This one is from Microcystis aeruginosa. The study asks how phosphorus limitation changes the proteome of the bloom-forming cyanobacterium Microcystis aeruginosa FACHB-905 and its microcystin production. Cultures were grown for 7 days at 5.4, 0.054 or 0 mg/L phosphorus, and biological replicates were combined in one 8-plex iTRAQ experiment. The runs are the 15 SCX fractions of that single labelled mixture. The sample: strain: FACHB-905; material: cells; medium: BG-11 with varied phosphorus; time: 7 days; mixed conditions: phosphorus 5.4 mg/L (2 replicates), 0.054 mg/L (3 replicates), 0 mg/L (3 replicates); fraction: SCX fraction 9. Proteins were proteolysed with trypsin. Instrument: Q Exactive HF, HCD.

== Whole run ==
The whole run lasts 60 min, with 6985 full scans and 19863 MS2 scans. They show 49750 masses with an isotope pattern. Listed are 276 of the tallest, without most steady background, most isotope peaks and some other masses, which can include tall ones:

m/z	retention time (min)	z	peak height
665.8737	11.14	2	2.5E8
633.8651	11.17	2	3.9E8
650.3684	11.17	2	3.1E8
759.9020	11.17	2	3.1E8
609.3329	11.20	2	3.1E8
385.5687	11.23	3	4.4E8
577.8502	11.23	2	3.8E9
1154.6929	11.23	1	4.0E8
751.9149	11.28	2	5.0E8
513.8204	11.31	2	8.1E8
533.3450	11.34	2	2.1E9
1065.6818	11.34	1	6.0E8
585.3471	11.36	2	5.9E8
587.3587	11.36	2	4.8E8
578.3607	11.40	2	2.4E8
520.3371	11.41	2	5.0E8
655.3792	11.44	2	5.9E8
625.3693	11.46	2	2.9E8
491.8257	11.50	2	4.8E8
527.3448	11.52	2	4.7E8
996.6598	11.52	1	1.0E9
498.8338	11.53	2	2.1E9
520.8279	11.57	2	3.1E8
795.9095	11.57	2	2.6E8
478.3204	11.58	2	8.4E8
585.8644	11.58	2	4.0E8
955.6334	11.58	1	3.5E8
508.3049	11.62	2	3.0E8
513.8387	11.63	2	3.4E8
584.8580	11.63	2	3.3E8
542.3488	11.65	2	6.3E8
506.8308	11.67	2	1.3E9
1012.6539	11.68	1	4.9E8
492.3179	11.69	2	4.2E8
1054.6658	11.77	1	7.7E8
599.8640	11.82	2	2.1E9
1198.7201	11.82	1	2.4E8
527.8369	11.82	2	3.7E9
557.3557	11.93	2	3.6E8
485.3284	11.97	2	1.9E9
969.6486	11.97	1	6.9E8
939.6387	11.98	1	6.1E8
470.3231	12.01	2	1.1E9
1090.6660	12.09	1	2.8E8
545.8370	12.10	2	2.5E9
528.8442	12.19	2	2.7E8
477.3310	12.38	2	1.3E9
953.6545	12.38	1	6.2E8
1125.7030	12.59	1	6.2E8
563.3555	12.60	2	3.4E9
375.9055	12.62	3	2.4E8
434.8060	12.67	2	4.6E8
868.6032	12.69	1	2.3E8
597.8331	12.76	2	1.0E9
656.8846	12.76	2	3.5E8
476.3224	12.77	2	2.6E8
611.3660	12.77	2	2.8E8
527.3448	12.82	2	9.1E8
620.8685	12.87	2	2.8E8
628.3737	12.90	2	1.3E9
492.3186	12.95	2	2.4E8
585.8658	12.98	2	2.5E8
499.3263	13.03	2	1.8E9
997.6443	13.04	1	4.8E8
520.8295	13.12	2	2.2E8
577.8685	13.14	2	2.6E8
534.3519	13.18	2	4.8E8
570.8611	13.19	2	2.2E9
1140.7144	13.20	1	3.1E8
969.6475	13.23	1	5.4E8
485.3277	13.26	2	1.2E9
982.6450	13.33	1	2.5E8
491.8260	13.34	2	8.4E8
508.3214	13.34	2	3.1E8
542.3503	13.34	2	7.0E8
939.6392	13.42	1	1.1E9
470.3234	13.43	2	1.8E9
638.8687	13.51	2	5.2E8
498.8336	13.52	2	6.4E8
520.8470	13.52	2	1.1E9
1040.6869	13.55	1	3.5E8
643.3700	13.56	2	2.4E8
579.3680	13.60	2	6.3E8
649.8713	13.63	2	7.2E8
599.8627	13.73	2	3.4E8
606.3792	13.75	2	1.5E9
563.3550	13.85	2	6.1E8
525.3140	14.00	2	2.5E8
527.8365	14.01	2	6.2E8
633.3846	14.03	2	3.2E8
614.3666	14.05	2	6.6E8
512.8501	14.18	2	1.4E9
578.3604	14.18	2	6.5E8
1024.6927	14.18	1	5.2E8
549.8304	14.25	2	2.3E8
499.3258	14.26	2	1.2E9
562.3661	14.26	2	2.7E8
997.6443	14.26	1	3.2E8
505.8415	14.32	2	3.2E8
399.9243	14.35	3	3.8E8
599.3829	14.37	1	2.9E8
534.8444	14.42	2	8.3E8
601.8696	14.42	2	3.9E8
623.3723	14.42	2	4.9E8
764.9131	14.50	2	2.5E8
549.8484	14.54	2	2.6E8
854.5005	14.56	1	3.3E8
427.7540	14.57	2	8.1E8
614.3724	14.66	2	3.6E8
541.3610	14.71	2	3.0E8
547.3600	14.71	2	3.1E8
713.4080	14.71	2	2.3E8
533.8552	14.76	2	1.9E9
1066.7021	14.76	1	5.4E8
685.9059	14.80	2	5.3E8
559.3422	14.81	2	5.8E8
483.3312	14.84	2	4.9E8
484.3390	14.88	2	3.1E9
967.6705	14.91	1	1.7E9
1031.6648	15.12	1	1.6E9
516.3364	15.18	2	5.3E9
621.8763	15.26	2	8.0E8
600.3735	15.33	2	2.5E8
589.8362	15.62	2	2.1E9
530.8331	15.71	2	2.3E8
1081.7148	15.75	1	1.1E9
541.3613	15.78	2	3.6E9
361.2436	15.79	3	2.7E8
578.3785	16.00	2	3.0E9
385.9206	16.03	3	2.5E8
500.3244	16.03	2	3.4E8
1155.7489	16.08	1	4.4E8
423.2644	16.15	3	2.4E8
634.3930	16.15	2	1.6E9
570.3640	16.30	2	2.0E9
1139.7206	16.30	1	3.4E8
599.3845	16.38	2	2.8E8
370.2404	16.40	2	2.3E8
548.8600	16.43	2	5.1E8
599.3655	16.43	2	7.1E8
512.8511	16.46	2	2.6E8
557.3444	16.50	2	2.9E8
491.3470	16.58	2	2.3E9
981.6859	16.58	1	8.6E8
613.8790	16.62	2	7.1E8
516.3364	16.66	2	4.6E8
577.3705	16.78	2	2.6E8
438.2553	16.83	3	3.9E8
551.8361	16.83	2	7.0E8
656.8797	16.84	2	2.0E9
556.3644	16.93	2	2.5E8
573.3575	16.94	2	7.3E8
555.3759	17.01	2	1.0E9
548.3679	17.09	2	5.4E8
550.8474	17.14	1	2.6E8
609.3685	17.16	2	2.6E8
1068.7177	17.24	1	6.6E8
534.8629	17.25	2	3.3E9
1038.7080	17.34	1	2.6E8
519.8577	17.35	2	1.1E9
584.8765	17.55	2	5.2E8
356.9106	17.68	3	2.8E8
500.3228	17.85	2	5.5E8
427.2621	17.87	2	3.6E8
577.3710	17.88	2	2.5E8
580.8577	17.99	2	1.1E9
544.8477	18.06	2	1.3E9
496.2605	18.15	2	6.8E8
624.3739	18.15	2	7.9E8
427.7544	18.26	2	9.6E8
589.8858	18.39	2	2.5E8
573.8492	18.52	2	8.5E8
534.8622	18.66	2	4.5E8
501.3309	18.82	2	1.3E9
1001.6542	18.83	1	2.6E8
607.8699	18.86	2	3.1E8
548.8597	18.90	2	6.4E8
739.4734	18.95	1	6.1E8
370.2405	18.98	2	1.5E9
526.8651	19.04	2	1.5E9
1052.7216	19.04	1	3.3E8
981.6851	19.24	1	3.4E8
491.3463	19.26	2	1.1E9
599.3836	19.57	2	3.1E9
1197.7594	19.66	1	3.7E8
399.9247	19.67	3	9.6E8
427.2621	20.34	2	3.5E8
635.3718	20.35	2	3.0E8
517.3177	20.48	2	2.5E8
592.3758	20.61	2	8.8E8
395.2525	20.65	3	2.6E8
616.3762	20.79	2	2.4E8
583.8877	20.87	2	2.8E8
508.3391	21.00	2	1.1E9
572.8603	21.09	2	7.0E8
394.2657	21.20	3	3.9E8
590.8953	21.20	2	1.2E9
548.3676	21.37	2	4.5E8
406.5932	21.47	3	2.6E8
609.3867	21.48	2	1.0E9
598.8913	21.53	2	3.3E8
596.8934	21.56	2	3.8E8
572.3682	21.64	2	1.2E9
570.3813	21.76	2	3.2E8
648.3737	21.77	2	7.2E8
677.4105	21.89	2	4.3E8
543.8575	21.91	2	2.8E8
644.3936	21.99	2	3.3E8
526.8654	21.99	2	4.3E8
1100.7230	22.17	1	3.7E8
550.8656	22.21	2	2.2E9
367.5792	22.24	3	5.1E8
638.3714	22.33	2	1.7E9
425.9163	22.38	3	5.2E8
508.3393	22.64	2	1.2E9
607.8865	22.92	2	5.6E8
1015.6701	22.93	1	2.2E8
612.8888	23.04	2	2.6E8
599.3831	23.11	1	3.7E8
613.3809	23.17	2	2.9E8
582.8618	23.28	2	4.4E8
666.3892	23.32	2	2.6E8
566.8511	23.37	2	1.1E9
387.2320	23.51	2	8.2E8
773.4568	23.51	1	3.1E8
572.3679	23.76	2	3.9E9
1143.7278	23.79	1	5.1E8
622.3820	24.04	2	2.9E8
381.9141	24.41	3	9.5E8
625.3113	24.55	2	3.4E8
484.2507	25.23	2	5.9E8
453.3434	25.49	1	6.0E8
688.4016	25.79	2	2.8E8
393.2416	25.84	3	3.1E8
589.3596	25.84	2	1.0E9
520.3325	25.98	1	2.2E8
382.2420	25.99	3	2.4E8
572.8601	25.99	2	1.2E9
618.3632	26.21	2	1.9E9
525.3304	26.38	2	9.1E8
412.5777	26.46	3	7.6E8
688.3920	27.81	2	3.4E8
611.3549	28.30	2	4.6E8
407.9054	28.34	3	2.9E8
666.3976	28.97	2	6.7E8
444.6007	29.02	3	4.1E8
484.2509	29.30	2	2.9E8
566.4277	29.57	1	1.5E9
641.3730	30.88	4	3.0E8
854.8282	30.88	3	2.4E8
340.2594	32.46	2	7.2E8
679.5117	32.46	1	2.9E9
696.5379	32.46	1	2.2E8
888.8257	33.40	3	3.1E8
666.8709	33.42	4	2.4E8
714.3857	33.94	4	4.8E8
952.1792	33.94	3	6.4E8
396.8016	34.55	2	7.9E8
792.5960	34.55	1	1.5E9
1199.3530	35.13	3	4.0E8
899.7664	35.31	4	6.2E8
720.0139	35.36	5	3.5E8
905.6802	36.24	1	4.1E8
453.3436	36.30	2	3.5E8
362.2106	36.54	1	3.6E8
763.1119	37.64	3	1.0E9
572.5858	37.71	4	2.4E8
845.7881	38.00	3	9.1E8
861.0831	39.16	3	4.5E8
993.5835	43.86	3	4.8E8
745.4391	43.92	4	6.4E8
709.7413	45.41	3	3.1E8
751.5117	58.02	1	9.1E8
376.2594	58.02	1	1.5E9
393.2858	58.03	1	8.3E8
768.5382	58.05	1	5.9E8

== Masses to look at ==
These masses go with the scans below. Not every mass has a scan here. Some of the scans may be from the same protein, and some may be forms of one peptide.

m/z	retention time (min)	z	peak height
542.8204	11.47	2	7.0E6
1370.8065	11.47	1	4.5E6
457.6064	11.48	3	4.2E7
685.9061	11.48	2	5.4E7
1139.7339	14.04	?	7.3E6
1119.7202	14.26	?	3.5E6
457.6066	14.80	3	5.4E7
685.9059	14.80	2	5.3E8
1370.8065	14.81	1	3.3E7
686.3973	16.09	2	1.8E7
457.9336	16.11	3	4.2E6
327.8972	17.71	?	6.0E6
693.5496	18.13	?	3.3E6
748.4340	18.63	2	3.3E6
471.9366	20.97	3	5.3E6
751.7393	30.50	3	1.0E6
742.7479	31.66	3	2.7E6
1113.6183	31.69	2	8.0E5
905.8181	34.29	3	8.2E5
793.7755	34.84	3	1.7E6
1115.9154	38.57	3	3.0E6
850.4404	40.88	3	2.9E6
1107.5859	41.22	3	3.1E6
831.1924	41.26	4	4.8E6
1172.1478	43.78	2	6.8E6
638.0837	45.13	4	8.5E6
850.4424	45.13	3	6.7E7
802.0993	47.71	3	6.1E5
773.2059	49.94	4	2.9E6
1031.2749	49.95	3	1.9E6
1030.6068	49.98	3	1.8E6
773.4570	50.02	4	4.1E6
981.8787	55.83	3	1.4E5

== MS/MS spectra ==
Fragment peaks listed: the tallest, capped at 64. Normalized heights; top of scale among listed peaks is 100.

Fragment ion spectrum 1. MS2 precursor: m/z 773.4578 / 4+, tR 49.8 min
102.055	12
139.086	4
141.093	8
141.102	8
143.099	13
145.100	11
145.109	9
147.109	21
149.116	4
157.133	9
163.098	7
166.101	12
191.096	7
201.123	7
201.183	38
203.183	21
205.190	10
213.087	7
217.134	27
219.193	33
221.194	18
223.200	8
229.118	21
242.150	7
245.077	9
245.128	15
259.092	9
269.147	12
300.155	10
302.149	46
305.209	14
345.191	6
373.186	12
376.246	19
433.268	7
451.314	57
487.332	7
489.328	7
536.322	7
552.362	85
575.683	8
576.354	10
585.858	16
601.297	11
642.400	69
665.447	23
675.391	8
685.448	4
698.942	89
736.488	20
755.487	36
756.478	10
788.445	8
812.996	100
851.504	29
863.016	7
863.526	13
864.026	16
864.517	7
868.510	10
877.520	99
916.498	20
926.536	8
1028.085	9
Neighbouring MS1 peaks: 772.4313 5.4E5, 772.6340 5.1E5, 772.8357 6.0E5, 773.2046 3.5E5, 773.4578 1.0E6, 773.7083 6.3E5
Ions assigned:
m/z 451.314: y1 +K[iTRAQ8plex]
m/z 552.362: y2 +T
m/z 665.447: y3 +I
m/z 736.488: y4 +A
m/z 851.504: y5 +D
m/z 376.246: b1 +[iTRAQ8plex]-A
m/z 489.328: b2 +L
m/z 576.354: b3 +S
m/z 536.322: b7^2+
m/z 585.858: b8^2+ +V
m/z 642.400: b9^2+ +L
m/z 698.942: b10^2+ +I
m/z 755.487: b11^2+ +L
m/z 812.996: b12^2+ +D
m/z 877.520: b13^2+ +E
m/z 1028.085: b16^2+ +PFG
m/z 868.510: b13-H2O^2+
m/z 201.123: int. LS
m/z 217.134: int. PF-CO
m/z 229.118: int. EV
m/z 242.150: int. GAL
m/z 245.077: int. DE
m/z 245.128: int. PF
m/z 300.155: int. ALD
m/z 302.149: int. PFG
m/z 373.186: int. PFGA
m/z 601.297: int. PFGALD
m/z 102.055: immonium E
m/z 305.209: whole tag
Best candidate: [iTRAQ8plex]-ALSIRPEVLILDEPFGALDAITK[iTRAQ8plex] as its M+1 isotope (99%)

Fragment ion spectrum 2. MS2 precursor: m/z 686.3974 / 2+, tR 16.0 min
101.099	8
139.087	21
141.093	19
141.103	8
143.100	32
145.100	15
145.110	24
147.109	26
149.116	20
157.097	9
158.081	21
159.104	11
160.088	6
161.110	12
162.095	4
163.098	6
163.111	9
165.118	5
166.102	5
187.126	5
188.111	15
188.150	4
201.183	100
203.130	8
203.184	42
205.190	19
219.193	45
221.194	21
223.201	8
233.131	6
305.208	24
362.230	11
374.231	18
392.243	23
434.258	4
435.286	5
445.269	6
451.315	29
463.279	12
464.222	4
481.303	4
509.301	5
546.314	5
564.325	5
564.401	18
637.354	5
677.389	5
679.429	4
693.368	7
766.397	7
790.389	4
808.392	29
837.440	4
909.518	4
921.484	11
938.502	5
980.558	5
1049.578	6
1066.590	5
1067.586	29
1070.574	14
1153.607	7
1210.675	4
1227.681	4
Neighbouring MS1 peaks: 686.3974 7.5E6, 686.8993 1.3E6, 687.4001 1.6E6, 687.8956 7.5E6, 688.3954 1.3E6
Ions assigned:
m/z 451.315: y1 +K[iTRAQ8plex]
m/z 564.401: y2 +L
m/z 679.429: y3 +N[Deamidated]
m/z 909.518: y5 +TE
m/z 980.558: y6 +A
m/z 392.243: b1 +[iTRAQ8plex]-S
m/z 463.279: b2 +A
m/z 564.325: b3 +T
m/z 693.368: b4 +E
m/z 808.392: b5 +N[Deamidated]
m/z 921.484: b6 +L
m/z 445.269: b2-H2O
m/z 546.314: b3-H2O
m/z 790.389: b5-H2O
m/z 435.286: a2
m/z 677.389: parent-H2O^2+
Best candidate: [iTRAQ8plex]-SATEN[Deamidated]LK[iTRAQ8plex] (99%)

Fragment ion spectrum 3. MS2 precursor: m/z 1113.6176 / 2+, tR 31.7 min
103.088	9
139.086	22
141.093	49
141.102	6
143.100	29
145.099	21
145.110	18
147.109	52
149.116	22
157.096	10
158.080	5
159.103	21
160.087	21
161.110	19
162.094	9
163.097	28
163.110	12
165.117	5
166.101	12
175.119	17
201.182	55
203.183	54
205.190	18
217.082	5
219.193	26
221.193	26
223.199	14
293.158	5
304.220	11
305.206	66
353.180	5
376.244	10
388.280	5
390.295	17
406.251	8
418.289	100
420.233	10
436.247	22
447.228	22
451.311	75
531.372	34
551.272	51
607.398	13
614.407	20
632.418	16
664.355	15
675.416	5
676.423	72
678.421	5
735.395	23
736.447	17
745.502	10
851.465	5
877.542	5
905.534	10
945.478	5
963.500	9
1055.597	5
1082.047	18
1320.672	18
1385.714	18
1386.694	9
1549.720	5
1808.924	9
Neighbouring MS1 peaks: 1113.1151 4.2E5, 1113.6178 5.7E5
Ions assigned:
m/z 451.311: y1 +K[iTRAQ8plex]
m/z 607.398: y3 +GV
m/z 736.447: y4 +E
m/z 851.465: y5 +D
m/z 1320.672: y10
m/z 418.289: b1 +[iTRAQ8plex]-I
m/z 531.372: b2 +I
m/z 632.418: b3 +T
m/z 745.502: b4 +L
m/z 905.534: b5 +C[Carbamidomethyl]
m/z 614.407: b3-H2O
m/z 390.295: a1
m/z 305.206: whole tag
Best candidate: [iTRAQ8plex]-IITLC[Carbamidomethyl]PTAEADEGVK[iTRAQ8plex] as its M+1 isotope (99%)

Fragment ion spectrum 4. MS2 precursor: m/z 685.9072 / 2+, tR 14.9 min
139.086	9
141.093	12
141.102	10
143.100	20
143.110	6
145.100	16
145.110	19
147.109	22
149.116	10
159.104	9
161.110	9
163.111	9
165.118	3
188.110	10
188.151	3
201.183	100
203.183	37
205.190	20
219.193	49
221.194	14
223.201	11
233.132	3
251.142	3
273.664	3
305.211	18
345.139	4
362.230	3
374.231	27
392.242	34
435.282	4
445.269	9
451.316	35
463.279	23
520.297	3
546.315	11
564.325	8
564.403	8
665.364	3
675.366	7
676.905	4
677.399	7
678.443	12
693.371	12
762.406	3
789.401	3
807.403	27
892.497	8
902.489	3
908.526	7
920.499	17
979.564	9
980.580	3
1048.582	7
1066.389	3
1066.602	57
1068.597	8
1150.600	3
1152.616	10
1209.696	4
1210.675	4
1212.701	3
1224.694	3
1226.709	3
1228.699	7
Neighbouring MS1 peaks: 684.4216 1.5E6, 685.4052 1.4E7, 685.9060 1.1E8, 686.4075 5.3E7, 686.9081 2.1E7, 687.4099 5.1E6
Compared with scan 2, this peptide measures about 0.98 Da lighter. Recurring here: that scan's b1, b2, b3, b4, y1 and y2. Moved by the same mass: that scan's b5 to 807.403, b6 to 920.499, y3 to 678.443, y5 to 908.526, y6 to 979.564.
Ions assigned:
m/z 451.316: y1 +K[iTRAQ8plex]
m/z 564.403: y2 +L
m/z 678.443: y3 +N
m/z 908.526: y5 +TE
m/z 979.564: y6 +A
m/z 392.242: b1 +[iTRAQ8plex]-S
m/z 463.279: b2 +A
m/z 564.325: b3 +T
m/z 693.371: b4 +E
m/z 807.403: b5 +N
m/z 920.499: b6 +L
m/z 445.269: b2-H2O
m/z 546.315: b3-H2O
m/z 675.366: b4-H2O
m/z 789.401: b5-H2O
m/z 902.489: b6-H2O
m/z 435.282: a2
m/z 892.497: a6
m/z 676.905: parent-H2O^2+
m/z 677.399: parent-NH3^2+
m/z 345.139: int. TEN
m/z 305.211: whole tag
Best candidate: [iTRAQ8plex]-SATENLK[iTRAQ8plex] (99%)

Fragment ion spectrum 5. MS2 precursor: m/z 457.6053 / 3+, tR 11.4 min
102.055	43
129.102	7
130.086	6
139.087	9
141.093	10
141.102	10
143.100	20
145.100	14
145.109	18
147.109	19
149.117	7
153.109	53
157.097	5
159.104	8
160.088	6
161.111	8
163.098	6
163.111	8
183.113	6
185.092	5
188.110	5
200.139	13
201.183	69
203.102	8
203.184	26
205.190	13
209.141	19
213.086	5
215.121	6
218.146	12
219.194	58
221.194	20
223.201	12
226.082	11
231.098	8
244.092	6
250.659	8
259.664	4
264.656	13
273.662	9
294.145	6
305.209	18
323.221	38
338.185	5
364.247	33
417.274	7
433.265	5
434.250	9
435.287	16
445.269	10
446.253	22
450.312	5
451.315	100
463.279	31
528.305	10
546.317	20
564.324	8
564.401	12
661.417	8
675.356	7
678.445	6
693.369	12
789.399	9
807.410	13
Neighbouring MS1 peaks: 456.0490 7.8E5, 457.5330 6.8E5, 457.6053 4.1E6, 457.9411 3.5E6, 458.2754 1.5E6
Same neutral mass as scan 4, in a different charge state, but 4 min earlier. The peaks in common include scan 4's b2, b3, b4, b5, y1, y2 and y3.
Ions assigned:
m/z 451.315: y1 +K[iTRAQ8plex]
m/z 564.401: y2 +L
m/z 678.445: y3 +N
m/z 463.279: b2 +[iTRAQ8plex]-SA
m/z 564.324: b3 +T
m/z 693.369: b4 +E
m/z 807.410: b5 +N
m/z 661.417: y3-NH3
m/z 446.253: y5-NH3^2+
m/z 445.269: b2-H2O
m/z 546.317: b3-H2O
m/z 675.356: b4-H2O
m/z 789.399: b5-H2O
m/z 364.247: a1
m/z 435.287: a2
m/z 102.055: immonium E
m/z 305.209: whole tag
Best candidate: [iTRAQ8plex]-SATENLK[iTRAQ8plex] (98%)

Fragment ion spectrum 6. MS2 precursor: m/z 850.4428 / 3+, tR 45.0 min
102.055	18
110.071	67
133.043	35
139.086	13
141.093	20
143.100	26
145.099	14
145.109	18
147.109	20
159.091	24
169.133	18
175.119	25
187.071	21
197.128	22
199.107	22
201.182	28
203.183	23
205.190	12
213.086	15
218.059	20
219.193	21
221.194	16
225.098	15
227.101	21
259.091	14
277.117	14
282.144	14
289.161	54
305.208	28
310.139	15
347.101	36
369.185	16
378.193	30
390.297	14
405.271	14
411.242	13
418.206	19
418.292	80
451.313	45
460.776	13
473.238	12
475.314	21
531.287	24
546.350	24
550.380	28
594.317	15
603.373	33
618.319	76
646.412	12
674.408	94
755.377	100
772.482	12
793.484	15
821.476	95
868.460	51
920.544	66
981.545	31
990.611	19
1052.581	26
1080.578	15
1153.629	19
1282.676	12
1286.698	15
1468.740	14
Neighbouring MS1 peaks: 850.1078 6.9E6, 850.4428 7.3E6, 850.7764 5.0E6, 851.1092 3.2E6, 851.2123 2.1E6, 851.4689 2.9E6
Ions assigned:
m/z 175.119: y1 +R
m/z 289.161: y3 +GG
m/z 418.206: y4 +E
m/z 531.287: y5 +I
m/z 618.319: y6 +S
m/z 755.377: y7 +H
m/z 378.193: y7^2+
m/z 868.460: y8 +I
m/z 981.545: y9 +L
m/z 1052.581: y10 +A
m/z 1153.629: y11 +T
m/z 1282.676: y12 +E
m/z 1468.740: y14 +GE
m/z 418.292: b1 +[iTRAQ8plex]-I
m/z 475.314: b2 +G
m/z 546.350: b3 +A
m/z 603.373: b4 +G
m/z 674.408: b5 +A
m/z 821.476: b6 +F
m/z 920.544: b7 +V
m/z 1080.578: b8 +C[Carbamidomethyl]
m/z 369.185: y7-H2O^2+
m/z 390.297: a1
m/z 646.412: a5
m/z 793.484: a6
m/z 187.071: int. GE
m/z 218.059: int. C[Carbamidomethyl]G
m/z 225.098: int. HS
m/z 259.091: int. EE
m/z 347.101: int. C[Carbamidomethyl]GE
m/z 102.055: immonium E
m/z 110.071: immonium H
m/z 133.043: immonium C(cam)
Best candidate: [iTRAQ8plex]-IGAGAFVC[Carbamidomethyl]GEETALIHSIEGGR as its M+1 isotope (99%)

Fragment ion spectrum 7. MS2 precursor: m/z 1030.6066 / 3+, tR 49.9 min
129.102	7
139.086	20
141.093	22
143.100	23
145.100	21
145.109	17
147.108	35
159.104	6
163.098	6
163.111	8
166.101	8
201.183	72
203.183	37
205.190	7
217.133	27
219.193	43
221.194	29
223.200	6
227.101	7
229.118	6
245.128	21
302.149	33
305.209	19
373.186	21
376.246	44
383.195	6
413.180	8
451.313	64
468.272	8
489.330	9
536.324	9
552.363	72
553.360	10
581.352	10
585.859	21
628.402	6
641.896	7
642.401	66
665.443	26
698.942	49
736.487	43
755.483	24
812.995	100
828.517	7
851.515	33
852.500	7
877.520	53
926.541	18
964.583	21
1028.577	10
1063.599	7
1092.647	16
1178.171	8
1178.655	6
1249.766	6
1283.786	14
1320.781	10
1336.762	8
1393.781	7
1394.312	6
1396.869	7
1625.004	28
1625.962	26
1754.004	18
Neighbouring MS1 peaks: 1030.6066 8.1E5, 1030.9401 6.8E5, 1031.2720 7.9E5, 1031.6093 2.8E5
Ions assigned:
m/z 451.313: y1 +K[iTRAQ8plex]
m/z 552.363: y2 +T
m/z 665.443: y3 +I
m/z 736.487: y4 +A
m/z 851.515: y5 +D
m/z 964.583: y6 +L
m/z 1092.647: y8 +GA
m/z 1336.762: y10 +PF
m/z 376.246: b1 +[iTRAQ8plex]-A
m/z 489.330: b2 +L
m/z 536.324: b7^2+
m/z 585.859: b8^2+ +V
m/z 1283.786: b9 +L
m/z 642.401: b9^2+
m/z 1396.869: b10 +I
m/z 698.942: b10^2+
m/z 755.483: b11^2+ +L
m/z 1625.004: b12 +D
m/z 812.995: b12^2+
m/z 1754.004: b13 +E
m/z 877.520: b13^2+
m/z 1063.599: b17^2+
m/z 828.517: b5-NH3
m/z 217.133: int. PF-CO
m/z 227.101: int. PE
m/z 229.118: int. EV
m/z 245.128: int. PF
m/z 302.149: int. PFG
m/z 373.186: int. PFGA
m/z 305.209: whole tag
Best candidate: [iTRAQ8plex]-ALSIRPEVLILDEPFGALDAITK[iTRAQ8plex] (99%)

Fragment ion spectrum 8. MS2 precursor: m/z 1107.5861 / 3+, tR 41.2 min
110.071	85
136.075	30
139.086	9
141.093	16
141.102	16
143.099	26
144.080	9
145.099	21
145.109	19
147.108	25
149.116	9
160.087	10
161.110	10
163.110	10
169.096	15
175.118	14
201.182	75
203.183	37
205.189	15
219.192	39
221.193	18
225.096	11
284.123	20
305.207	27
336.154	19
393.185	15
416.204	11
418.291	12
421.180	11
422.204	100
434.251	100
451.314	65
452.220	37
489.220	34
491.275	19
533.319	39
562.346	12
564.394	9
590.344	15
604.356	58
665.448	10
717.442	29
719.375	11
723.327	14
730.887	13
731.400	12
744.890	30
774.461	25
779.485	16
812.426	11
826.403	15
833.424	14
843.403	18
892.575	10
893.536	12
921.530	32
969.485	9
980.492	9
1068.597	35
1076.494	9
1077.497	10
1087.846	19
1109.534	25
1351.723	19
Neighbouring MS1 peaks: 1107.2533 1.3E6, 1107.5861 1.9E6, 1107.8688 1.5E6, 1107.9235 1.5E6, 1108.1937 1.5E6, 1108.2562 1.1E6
Ions assigned:
m/z 451.314: y1 +K[iTRAQ8plex]
m/z 564.394: y2 +L
m/z 665.448: y3 +T
m/z 779.485: y4 +N
m/z 892.575: y5 +I
m/z 434.251: b1 +[iTRAQ8plex]-E
m/z 533.319: b2 +V
m/z 604.356: b3 +A
m/z 717.442: b4 +I
m/z 774.461: b5 +G
m/z 921.530: b6 +F
m/z 1068.597: b7 +F
m/z 1351.723: b10 +PAD
m/z 744.890: b11^2+ +H
m/z 826.403: b12^2+ +Y
m/z 893.536: a6
m/z 284.123: int. PAD
m/z 421.180: int. PADH
m/z 110.071: immonium H
m/z 136.075: immonium Y
Best candidate: [iTRAQ8plex]-EVAIGFFPADHYIGDQEAYINTLK[iTRAQ8plex] as its M+1 isotope (95%)

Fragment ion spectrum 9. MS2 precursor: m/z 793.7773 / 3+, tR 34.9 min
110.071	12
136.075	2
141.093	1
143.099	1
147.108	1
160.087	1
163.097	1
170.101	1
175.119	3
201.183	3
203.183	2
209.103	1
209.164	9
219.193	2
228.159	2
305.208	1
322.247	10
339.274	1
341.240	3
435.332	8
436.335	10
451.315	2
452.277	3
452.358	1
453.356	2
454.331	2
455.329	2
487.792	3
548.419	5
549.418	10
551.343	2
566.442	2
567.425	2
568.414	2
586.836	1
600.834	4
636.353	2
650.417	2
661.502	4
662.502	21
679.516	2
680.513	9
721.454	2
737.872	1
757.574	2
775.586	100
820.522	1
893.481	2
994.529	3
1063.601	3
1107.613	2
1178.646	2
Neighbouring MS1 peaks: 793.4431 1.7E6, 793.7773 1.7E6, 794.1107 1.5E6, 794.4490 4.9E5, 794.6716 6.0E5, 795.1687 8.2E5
Ions assigned:
m/z 175.119: y1 +R
m/z 636.353: y5
m/z 893.481: y8 +TGV
m/z 994.529: y9 +T
m/z 1107.613: y10 +I
m/z 1178.646: y11 +A
m/z 452.277: b1 +[iTRAQ8plex]-F
m/z 551.343: b2 +V
m/z 650.417: b3 +V
m/z 721.454: b4 +A
m/z 820.522: b5 +V
m/z 1063.601: b8 +GGE
m/z 600.834: b9^2+ +H
m/z 110.071: immonium H
m/z 136.075: immonium Y
Best candidate: [iTRAQ8plex]-FVVAVGGEHAITTGVVQAYR as its M+1 isotope (99%)

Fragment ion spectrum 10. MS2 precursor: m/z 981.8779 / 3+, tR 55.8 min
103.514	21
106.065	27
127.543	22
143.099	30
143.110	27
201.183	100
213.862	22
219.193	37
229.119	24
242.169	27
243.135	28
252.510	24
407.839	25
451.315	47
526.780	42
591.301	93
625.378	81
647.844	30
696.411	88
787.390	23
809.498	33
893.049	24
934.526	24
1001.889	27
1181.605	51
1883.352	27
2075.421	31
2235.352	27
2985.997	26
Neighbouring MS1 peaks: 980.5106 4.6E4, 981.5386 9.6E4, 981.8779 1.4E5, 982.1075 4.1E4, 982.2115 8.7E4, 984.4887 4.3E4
Ions assigned:
m/z 451.315: y1 +K[iTRAQ8plex]
m/z 625.378: y3 +SS
m/z 696.411: y4 +A
m/z 809.498: y5 +I
m/z 1181.605: b8
Best candidate: [iTRAQ8plex]-M[Oxidation]ESTLGLEIIEVVEQAAIASSK[iTRAQ8plex] as its M+1 isotope (60%)

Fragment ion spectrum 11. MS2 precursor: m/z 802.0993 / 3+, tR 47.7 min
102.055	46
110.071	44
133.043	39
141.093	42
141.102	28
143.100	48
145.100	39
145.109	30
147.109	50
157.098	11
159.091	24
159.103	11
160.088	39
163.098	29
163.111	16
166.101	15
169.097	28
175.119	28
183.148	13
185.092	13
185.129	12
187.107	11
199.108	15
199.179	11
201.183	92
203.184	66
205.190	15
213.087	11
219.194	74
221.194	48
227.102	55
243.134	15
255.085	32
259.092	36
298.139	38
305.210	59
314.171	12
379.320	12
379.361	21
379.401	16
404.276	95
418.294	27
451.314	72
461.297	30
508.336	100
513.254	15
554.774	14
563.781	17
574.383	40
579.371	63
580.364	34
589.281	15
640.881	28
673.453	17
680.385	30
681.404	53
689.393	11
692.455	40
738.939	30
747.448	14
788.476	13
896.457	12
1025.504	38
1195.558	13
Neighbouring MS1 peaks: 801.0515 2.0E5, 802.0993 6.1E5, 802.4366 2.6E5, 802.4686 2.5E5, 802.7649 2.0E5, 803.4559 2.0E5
Ions assigned:
m/z 451.314: y1 +K[iTRAQ8plex]
m/z 508.336: y2 +G
m/z 579.371: y3 +A
m/z 692.455: y4 +L
m/z 404.276: b1 +[iTRAQ8plex]-V
m/z 680.385: b3 +FE
m/z 896.457: b5 +SE
m/z 1025.504: b6 +E
m/z 102.055: immonium E
m/z 133.043: immonium C(cam)
m/z 305.210: whole tag
Best candidate: [iTRAQ8plex]-VFESEETC[Carbamidomethyl]LEAILAGK[iTRAQ8plex] (99%)

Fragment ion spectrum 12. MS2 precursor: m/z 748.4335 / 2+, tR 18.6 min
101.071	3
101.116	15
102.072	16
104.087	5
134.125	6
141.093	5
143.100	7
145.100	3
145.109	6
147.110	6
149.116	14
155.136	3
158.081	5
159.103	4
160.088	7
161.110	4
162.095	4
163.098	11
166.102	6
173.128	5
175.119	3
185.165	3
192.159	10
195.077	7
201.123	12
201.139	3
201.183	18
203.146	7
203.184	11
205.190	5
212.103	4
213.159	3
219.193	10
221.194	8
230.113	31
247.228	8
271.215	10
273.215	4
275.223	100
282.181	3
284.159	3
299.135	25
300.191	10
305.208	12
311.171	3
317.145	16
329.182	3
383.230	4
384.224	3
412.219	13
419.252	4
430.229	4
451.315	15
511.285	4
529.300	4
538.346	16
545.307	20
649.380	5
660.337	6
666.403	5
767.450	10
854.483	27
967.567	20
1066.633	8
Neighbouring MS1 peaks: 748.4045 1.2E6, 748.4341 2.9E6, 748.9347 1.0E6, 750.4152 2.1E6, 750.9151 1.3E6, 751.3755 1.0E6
Ions assigned:
m/z 451.315: y1 +K[iTRAQ8plex]
m/z 538.346: y2 +S
m/z 666.403: y3 +Q
m/z 767.450: y4 +T
m/z 854.483: y5 +S
m/z 967.567: y6 +I
m/z 1066.633: y7 +V
m/z 230.113: b2 +TQ
m/z 317.145: b3 +S
m/z 430.229: b4 +L
m/z 529.300: b5 +V
m/z 649.380: y3-NH3
m/z 212.103: b2-H2O
m/z 299.135: b3-H2O
m/z 412.219: b4-H2O
m/z 511.285: b5-H2O
m/z 282.181: int. SLV-H2O
m/z 300.191: int. SLV
m/z 311.171: int. QSL-H2O
m/z 329.182: int. QSL
m/z 101.071: immonium Q
m/z 305.208: whole tag
Best candidate: TQSLVISTQSK[iTRAQ8plex] (99%)

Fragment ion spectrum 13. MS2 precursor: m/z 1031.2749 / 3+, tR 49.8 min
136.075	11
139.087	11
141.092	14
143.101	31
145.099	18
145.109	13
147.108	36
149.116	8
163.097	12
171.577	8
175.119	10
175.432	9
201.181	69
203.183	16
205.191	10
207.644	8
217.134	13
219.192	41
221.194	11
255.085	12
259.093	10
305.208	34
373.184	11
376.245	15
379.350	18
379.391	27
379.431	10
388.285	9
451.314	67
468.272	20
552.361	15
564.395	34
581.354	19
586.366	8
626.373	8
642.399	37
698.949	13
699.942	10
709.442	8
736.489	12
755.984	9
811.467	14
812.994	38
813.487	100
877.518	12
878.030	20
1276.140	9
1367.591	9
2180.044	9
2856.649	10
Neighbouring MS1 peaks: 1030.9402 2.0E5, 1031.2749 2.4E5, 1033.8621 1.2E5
Ions assigned:
m/z 451.314: y1 +K[iTRAQ8plex]
m/z 552.361: y2 +T
m/z 736.489: y4 +AI
m/z 376.245: b1 +[iTRAQ8plex]-A
m/z 642.399: b9^2+
m/z 698.949: b10^2+ +I
m/z 812.994: b12^2+ +LD
m/z 877.518: b13^2+ +E
m/z 373.184: int. PFGA
m/z 305.208: whole tag
Best candidate: [iTRAQ8plex]-ALSIRPEVLILDEPFGALDAITK[iTRAQ8plex] as its M+2 isotope (90%)

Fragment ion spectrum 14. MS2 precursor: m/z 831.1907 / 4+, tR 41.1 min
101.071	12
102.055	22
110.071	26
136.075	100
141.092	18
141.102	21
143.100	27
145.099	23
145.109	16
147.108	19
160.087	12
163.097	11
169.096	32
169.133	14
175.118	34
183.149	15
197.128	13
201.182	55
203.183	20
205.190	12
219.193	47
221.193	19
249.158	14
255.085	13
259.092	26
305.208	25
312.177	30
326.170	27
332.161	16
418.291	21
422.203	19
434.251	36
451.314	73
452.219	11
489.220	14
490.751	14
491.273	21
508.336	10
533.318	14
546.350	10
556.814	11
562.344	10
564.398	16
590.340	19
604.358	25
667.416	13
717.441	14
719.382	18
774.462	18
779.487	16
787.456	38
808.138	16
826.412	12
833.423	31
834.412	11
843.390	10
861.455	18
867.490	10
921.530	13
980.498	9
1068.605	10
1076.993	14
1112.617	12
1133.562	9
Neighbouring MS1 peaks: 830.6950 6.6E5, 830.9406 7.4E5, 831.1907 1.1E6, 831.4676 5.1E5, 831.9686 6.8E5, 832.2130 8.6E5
Ions assigned:
m/z 451.314: y1 +K[iTRAQ8plex]
m/z 564.398: y2 +L
m/z 779.487: y4 +NT
m/z 434.251: b1 +[iTRAQ8plex]-E
m/z 533.318: b2 +V
m/z 604.358: b3 +A
m/z 717.441: b4 +I
m/z 774.462: b5 +G
m/z 921.530: b6 +F
m/z 1068.605: b7 +F
m/z 826.412: b12^2+
m/z 101.071: immonium Q
m/z 102.055: immonium E
m/z 110.071: immonium H
m/z 136.075: immonium Y
m/z 305.208: whole tag
Best candidate: [iTRAQ8plex]-EVAIGFFPADHYIGDQEAYINTLK[iTRAQ8plex] as its M+2 isotope (80%); alternatively [iTRAQ8plex]-EVAIGFFPADHYIGDQ[Deamidated]EAYINTLK[iTRAQ8plex] as its M+1 isotope (10%)

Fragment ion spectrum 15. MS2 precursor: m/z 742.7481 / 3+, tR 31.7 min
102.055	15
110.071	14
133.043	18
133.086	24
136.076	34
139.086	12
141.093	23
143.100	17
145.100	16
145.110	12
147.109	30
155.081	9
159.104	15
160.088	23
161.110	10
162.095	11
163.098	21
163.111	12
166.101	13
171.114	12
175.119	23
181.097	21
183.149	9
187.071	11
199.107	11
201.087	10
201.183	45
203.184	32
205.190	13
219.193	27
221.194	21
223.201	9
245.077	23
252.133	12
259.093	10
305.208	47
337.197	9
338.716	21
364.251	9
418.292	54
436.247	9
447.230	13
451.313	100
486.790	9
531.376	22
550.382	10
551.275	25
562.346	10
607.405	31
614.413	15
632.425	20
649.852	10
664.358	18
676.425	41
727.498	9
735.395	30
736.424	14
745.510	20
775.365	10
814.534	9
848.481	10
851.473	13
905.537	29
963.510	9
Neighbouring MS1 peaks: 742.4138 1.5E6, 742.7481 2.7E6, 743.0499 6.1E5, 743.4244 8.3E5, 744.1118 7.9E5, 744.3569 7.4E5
Ions assigned:
m/z 451.313: y1 +K[iTRAQ8plex]
m/z 550.382: y2 +V
m/z 607.405: y3 +G
m/z 851.473: y5 +DE
m/z 418.292: b1 +[iTRAQ8plex]-I
m/z 531.376: b2 +I
m/z 632.425: b3 +T
m/z 745.510: b4 +L
m/z 905.537: b5 +C[Carbamidomethyl]
m/z 614.413: b3-H2O
m/z 727.498: b4-H2O
m/z 102.055: immonium E
m/z 133.043: immonium C(cam)
Best candidate: [iTRAQ8plex]-IITLC[Carbamidomethyl]PTAEADEGVK[iTRAQ8plex] as its M+1 isotope (99%)

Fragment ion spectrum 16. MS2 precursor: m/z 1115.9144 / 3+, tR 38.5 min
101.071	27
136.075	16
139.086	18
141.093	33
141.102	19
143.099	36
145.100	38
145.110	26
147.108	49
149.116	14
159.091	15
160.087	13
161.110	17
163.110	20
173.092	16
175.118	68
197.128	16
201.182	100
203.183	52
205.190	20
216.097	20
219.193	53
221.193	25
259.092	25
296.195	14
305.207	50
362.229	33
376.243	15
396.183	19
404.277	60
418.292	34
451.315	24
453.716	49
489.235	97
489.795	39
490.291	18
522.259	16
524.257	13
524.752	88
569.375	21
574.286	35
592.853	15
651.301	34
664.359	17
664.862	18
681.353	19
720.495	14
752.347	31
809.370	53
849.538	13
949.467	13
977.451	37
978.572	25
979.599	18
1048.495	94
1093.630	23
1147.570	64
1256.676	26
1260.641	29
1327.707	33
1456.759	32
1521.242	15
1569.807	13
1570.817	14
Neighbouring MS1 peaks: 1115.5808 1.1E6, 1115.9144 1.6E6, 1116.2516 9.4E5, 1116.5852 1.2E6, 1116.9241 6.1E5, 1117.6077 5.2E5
Ions assigned:
m/z 175.118: y1 +R
m/z 720.495: y3 +LK[iTRAQ8plex]
m/z 849.538: y4 +E
m/z 978.572: y5 +E
m/z 489.795: y5^2+
m/z 1093.630: y6 +D
m/z 1256.676: y7 +Y
m/z 1327.707: y8 +A
m/z 664.359: y8^2+
m/z 1456.759: y9 +E
m/z 1569.807: y10 +L
m/z 362.229: b1 +[iTRAQ8plex]-G
m/z 522.259: b2 +C[Carbamidomethyl]
m/z 651.301: b3 +E
m/z 752.347: b4 +T
m/z 809.370: b5 +G
m/z 977.451: b7 +PA
m/z 1048.495: b8 +A
m/z 1147.570: b9 +V
m/z 1260.641: b10 +I
m/z 949.467: a7
m/z 101.071: immonium Q
m/z 136.075: immonium Y
m/z 664.862: y8^2+ iso1
m/z 1570.817: y10 iso1
Best candidate: [iTRAQ8plex]-GC[Carbamidomethyl]ETGPAAVITASQQLEAYDEELK[iTRAQ8plex]R as its M+1 isotope (95%)

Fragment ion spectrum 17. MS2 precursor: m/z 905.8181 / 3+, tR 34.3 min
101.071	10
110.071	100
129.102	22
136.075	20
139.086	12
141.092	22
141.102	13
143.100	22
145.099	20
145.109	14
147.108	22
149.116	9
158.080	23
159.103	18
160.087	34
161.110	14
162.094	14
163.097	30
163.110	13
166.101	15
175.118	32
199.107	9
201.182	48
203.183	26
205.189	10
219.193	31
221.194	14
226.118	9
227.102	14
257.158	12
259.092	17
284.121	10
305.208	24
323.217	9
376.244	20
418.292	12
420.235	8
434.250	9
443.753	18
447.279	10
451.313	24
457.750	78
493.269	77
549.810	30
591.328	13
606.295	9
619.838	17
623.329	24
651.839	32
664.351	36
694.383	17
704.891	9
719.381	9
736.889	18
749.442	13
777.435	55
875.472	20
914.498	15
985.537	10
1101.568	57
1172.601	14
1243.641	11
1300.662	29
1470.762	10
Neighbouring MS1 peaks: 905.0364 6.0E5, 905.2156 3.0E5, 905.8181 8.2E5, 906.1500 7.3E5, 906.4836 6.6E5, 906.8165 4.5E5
Ions assigned:
m/z 175.118: y1 +R
m/z 606.295: y6
m/z 719.381: y7 +I
m/z 875.472: y9 +GV
m/z 1101.568: y11 +PE
m/z 1172.601: y12 +A
m/z 1243.641: y13 +A
m/z 1300.662: y14 +G
m/z 1470.762: y16 +GI
m/z 664.351: b4
m/z 777.435: b5 +I
m/z 914.498: b6 +H
m/z 457.750: b6^2+
m/z 985.537: b7 +A
m/z 493.269: b7^2+
m/z 549.810: b8^2+ +L
m/z 623.329: b9^2+ +M[Oxidation]
m/z 651.839: b10^2+ +G
m/z 736.889: b12^2+ +IG
m/z 749.442: a5
m/z 199.107: int. PE-CO
m/z 227.102: int. PE
m/z 284.121: int. PEG
m/z 110.071: immonium H
m/z 305.208: whole tag
Best candidate: [iTRAQ8plex]-SGTNIHALM[Oxidation]GIGAAPEGVISAAAMR (99%)

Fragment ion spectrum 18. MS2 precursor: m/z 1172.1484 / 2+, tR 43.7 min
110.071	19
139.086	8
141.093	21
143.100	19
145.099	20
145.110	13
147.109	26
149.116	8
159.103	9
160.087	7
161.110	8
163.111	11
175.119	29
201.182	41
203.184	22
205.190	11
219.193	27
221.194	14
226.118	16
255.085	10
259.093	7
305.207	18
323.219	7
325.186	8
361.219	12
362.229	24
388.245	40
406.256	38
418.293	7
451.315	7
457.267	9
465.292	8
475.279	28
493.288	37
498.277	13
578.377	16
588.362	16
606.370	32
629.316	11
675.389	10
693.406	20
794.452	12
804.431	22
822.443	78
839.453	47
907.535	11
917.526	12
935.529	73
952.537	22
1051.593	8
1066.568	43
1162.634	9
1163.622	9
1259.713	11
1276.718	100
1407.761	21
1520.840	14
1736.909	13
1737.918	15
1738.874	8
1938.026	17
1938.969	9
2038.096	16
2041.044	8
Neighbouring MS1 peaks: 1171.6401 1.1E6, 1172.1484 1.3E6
Ions assigned:
m/z 451.315: y1 +K[iTRAQ8plex]
m/z 1162.634: y7
m/z 418.293: b1 +[iTRAQ8plex]-I
m/z 839.453: b4 +EEY
m/z 952.537: b5 +I
Best candidate: [iTRAQ8plex]-IEEYIAVGGYQSLYK[iTRAQ8plex] as its M+2 isotope (35%); alternatively [iTRAQ8plex]-IDRMLTQWRM[Oxidation]LGIFSR (5%)

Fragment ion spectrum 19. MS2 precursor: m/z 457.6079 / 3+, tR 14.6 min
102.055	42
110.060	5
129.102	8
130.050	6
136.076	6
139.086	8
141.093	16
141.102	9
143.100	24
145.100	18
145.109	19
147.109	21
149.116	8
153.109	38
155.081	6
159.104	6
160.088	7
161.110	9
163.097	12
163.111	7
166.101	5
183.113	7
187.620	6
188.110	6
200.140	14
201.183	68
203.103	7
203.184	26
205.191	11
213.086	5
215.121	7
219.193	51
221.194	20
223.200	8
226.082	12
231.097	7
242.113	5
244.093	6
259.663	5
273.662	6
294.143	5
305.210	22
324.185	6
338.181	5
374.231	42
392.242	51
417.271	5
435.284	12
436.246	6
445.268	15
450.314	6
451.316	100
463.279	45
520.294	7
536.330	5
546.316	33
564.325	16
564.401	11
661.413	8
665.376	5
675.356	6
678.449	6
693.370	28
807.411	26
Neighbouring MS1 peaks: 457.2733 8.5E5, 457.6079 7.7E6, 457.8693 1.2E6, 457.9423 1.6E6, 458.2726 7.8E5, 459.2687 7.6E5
Same neutral mass as scan 4, in a different charge state and at about the same time. Recurring here: scan 4's b1, b2, b3, b4, b5, y1, y2 and y3.
Ions assigned:
m/z 451.316: y1 +K[iTRAQ8plex]
m/z 564.401: y2 +L
m/z 678.449: y3 +N
m/z 392.242: b1 +[iTRAQ8plex]-S
m/z 463.279: b2 +A
m/z 564.325: b3 +T
m/z 693.370: b4 +E
m/z 807.411: b5 +N
m/z 661.413: y3-NH3
m/z 445.268: b2-H2O
m/z 546.316: b3-H2O
m/z 675.356: b4-H2O
m/z 435.284: a2
m/z 536.330: a3
m/z 665.376: a4
m/z 102.055: immonium E
m/z 305.210: whole tag
Best candidate: [iTRAQ8plex]-SATENLK[iTRAQ8plex] (99%)

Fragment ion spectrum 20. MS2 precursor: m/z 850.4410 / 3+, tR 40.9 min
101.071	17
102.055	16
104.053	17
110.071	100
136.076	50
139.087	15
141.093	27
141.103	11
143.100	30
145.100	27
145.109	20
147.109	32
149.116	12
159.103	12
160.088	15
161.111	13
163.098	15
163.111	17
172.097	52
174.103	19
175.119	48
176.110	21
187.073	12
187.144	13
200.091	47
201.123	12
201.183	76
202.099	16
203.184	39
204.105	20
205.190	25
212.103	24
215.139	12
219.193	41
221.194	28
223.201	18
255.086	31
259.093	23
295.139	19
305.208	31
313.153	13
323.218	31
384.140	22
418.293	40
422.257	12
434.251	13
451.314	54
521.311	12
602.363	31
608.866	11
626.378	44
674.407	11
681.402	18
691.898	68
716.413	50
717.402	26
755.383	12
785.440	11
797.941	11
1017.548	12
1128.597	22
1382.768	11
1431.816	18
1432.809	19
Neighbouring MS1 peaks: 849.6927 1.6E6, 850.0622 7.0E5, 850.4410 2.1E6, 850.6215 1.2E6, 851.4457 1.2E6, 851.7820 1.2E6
Ions assigned:
m/z 175.119: y1 +R
m/z 755.383: y7
m/z 418.293: b1 +[iTRAQ8plex]-I
m/z 674.407: b5
m/z 102.055: immonium E
m/z 110.071: immonium H
Best candidate: [iTRAQ8plex]-IGAGAFVC[Carbamidomethyl]GEETALIHSIEGGR as its M+1 isotope (35%); alternatively [iTRAQ8plex]-INPFNQDTK[iTRAQ8plex]NQSYSER (5%)

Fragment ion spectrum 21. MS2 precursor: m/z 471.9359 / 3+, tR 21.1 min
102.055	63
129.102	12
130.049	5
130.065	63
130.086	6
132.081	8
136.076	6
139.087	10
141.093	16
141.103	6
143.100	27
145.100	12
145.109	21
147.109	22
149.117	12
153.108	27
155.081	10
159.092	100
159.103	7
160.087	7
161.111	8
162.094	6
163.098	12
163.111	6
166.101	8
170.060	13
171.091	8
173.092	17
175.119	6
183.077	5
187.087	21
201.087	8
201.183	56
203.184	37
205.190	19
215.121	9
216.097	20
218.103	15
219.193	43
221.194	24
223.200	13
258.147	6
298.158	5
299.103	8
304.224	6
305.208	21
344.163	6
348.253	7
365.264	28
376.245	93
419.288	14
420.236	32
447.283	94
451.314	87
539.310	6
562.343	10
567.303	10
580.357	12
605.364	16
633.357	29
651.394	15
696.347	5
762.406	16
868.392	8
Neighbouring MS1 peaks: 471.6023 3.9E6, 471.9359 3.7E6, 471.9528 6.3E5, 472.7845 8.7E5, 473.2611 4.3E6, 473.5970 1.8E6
Ions assigned:
m/z 451.314: y1 +K[iTRAQ8plex]
m/z 580.357: y2 +E
m/z 651.394: y3 +A
m/z 376.245: b1 +[iTRAQ8plex]-A
m/z 447.283: b2 +A
m/z 633.357: b3 +W
m/z 762.406: b4 +E
m/z 562.343: y2-H2O
m/z 348.253: a1
m/z 419.288: a2
m/z 605.364: a3
m/z 102.055: immonium E
m/z 159.092: immonium W
m/z 305.208: whole tag
Best candidate: [iTRAQ8plex]-AAWEAEK[iTRAQ8plex] as its M+1 isotope (99%)

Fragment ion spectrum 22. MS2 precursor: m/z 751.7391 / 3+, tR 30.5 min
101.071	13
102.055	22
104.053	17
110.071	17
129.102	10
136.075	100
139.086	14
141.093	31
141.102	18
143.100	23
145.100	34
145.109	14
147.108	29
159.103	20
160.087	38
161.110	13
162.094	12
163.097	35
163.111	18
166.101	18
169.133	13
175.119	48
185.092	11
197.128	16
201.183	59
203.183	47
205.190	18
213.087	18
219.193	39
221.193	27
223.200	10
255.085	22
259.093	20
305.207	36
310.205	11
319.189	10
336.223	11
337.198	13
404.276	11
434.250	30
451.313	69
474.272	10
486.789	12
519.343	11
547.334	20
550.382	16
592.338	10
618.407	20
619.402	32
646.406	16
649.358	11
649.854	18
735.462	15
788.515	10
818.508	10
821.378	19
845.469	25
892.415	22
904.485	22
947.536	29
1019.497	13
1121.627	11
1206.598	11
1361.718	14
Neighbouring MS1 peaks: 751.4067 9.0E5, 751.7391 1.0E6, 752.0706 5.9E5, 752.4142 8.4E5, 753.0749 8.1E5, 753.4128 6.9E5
Ions assigned:
m/z 451.313: y1 +K[iTRAQ8plex]
m/z 550.382: y2 +V
m/z 735.462: y4 +GQ
m/z 947.536: y6 +PD
m/z 474.272: y6^2+
m/z 434.250: b1 +[iTRAQ8plex]-E
m/z 547.334: b2 +I
m/z 646.406: b3 +V
m/z 904.485: b5 +EE
m/z 1206.598: b9
m/z 519.343: a2
m/z 618.407: a3
m/z 101.071: immonium Q
m/z 102.055: immonium E
m/z 104.053: immonium M
m/z 305.207: whole tag
Best candidate: [iTRAQ8plex]-EIVEEMGGGVPDGQVK[iTRAQ8plex] as its M+1 isotope (99%)

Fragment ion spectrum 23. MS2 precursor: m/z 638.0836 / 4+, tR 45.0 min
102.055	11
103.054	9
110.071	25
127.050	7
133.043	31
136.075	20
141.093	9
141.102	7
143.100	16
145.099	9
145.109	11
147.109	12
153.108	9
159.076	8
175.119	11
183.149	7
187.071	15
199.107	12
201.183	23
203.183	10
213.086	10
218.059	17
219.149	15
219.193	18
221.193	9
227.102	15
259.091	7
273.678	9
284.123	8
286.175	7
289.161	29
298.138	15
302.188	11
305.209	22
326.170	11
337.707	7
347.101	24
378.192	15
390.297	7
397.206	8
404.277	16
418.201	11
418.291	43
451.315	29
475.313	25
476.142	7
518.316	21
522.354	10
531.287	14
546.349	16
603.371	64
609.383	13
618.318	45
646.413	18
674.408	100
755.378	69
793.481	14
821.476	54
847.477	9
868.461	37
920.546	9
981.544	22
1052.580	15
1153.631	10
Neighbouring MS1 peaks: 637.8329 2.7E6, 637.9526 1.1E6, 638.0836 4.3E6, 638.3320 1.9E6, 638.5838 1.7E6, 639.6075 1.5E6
Ions assigned:
m/z 175.119: y1 +R
m/z 289.161: y3 +GG
m/z 418.201: y4 +E
m/z 531.287: y5 +I
m/z 618.318: y6 +S
m/z 755.378: y7 +H
m/z 378.192: y7^2+
m/z 868.461: y8 +I
m/z 981.544: y9 +L
m/z 1052.580: y10 +A
m/z 1153.631: y11 +T
m/z 418.291: b1 +[iTRAQ8plex]-I
m/z 475.313: b2 +G
m/z 546.349: b3 +A
m/z 603.371: b4 +G
m/z 674.408: b5 +A
m/z 821.476: b6 +F
m/z 920.546: b7 +V
m/z 390.297: a1
m/z 646.413: a5
m/z 793.481: a6
m/z 159.076: int. GE-CO
m/z 187.071: int. GE
m/z 218.059: int. C[Carbamidomethyl]G
m/z 259.091: int. EE
m/z 286.175: int. TAL
m/z 347.101: int. C[Carbamidomethyl]GE
m/z 476.142: int. C[Carbamidomethyl]GEE
m/z 102.055: immonium E
m/z 110.071: immonium H
m/z 133.043: immonium C(cam)
Best candidate: [iTRAQ8plex]-IGAGAFVC[Carbamidomethyl]GEETALIHSIEGGR as its M+1 isotope (99%)

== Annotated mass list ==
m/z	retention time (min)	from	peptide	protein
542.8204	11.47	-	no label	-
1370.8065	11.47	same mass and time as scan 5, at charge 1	[iTRAQ8plex]-SATENLK[iTRAQ8plex]	MAE_30020
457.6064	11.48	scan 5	[iTRAQ8plex]-SATENLK[iTRAQ8plex]	MAE_30020
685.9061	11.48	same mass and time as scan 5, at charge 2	[iTRAQ8plex]-SATENLK[iTRAQ8plex]	MAE_30020
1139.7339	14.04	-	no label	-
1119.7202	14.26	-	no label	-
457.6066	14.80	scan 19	[iTRAQ8plex]-SATENLK[iTRAQ8plex]	MAE_30020
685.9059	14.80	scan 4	[iTRAQ8plex]-SATENLK[iTRAQ8plex]	MAE_30020
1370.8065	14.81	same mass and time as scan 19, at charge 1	[iTRAQ8plex]-SATENLK[iTRAQ8plex]	MAE_30020
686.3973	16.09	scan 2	[iTRAQ8plex]-SATEN[Deamidated]LK[iTRAQ8plex]	MAE_30020
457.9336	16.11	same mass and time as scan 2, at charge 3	[iTRAQ8plex]-SATEN[Deamidated]LK[iTRAQ8plex]	MAE_30020
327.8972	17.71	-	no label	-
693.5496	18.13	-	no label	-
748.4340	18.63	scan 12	TQSLVISTQSK[iTRAQ8plex]	MAE_30020
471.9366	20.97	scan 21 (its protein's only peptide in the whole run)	[iTRAQ8plex]-AAWEAEK[iTRAQ8plex] as its M+1 isotope	opcA (rests on one peptide)
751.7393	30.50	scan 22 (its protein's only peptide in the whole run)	[iTRAQ8plex]-EIVEEMGGGVPDGQVK[iTRAQ8plex] as its M+1 isotope	hoxF (rests on one peptide)
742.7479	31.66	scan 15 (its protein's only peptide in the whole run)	[iTRAQ8plex]-IITLC[Carbamidomethyl]PTAEADEGVK[iTRAQ8plex] as its M+1 isotope	opcA (rests on one peptide)
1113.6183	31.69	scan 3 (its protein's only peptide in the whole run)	[iTRAQ8plex]-IITLC[Carbamidomethyl]PTAEADEGVK[iTRAQ8plex] as its M+1 isotope	opcA (rests on one peptide)
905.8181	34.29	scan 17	[iTRAQ8plex]-SGTNIHALM[Oxidation]GIGAAPEGVISAAAMR	MAE_30020
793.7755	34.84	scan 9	[iTRAQ8plex]-FVVAVGGEHAITTGVVQAYR as its M+1 isotope	Arginase (B0JUT4)
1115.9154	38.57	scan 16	[iTRAQ8plex]-GC[Carbamidomethyl]ETGPAAVITASQQLEAYDEELK[iTRAQ8plex]R as its M+1 isotope	Arginase (B0JUT4)
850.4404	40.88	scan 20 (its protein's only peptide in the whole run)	[iTRAQ8plex]-IGAGAFVC[Carbamidomethyl]GEETALIHSIEGGR as its M+1 isotope (only a guess)	hoxF, if the peptide is right (rests on one peptide)
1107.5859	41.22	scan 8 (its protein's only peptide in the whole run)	[iTRAQ8plex]-EVAIGFFPADHYIGDQEAYINTLK[iTRAQ8plex] as its M+1 isotope	rfbM (rests on one peptide)
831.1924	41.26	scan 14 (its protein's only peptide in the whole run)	[iTRAQ8plex]-EVAIGFFPADHYIGDQEAYINTLK[iTRAQ8plex] as its M+2 isotope (uncertain)	rfbM (rests on one peptide)
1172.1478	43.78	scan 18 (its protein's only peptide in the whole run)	[iTRAQ8plex]-IEEYIAVGGYQSLYK[iTRAQ8plex] as its M+2 isotope (only a guess)	hoxF, if the peptide is right (rests on one peptide)
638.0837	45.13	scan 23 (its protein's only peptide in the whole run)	[iTRAQ8plex]-IGAGAFVC[Carbamidomethyl]GEETALIHSIEGGR as its M+1 isotope	hoxF (rests on one peptide)
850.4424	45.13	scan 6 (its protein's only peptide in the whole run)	[iTRAQ8plex]-IGAGAFVC[Carbamidomethyl]GEETALIHSIEGGR as its M+1 isotope	hoxF (rests on one peptide)
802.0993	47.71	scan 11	[iTRAQ8plex]-VFESEETC[Carbamidomethyl]LEAILAGK[iTRAQ8plex]	ilvD
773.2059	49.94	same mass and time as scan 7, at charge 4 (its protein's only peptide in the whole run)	[iTRAQ8plex]-ALSIRPEVLILDEPFGALDAITK[iTRAQ8plex]	Bicarbonate transport system ATP-binding protein (B0JXJ7) (rests on one peptide)
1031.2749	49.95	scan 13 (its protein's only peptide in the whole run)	[iTRAQ8plex]-ALSIRPEVLILDEPFGALDAITK[iTRAQ8plex] as its M+2 isotope	Bicarbonate transport system ATP-binding protein (B0JXJ7) (rests on one peptide)
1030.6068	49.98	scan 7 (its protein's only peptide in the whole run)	[iTRAQ8plex]-ALSIRPEVLILDEPFGALDAITK[iTRAQ8plex]	Bicarbonate transport system ATP-binding protein (B0JXJ7) (rests on one peptide)
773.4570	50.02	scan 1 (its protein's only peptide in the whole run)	[iTRAQ8plex]-ALSIRPEVLILDEPFGALDAITK[iTRAQ8plex] as its M+1 isotope	Bicarbonate transport system ATP-binding protein (B0JXJ7) (rests on one peptide)
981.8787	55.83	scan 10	[iTRAQ8plex]-M[Oxidation]ESTLGLEIIEVVEQAAIASSK[iTRAQ8plex] as its M+1 isotope (uncertain)	MAE_30020, if the peptide is right

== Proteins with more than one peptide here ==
- Scans 2, 4, 5, 12, 17 and 19: 3 peptides of D-fructose 1,6-bisphosphatase class 2/sedoheptulose 1,7-bisphosphatase (MAE_30020, B0JKN5). These scans cover residues 150-156, 210-234 and 315-325 of its 345 residues. Scan 10 may belong here too.
- Scans 3, 15 and 21: 2 peptides of Glucose 6-phosphate dehydrogenase assembly protein (opcA, B0JT84). These scans cover residues 109-115 and 147-161 of its 451 residues.
- Scans 6, 22 and 23: 2 peptides of Bidirectional hydrogenase diaphorase subunit (hoxF, B0JFG9). These scans cover residues 278-299 and 377-392 of its 535 residues. Scans 18 and 20 may belong here too.
- Scans 9 and 16: 2 peptides of Arginase (MAE_47100, B0JUT4). These scans cover residues 42-66 and 111-130 of its 299 residues.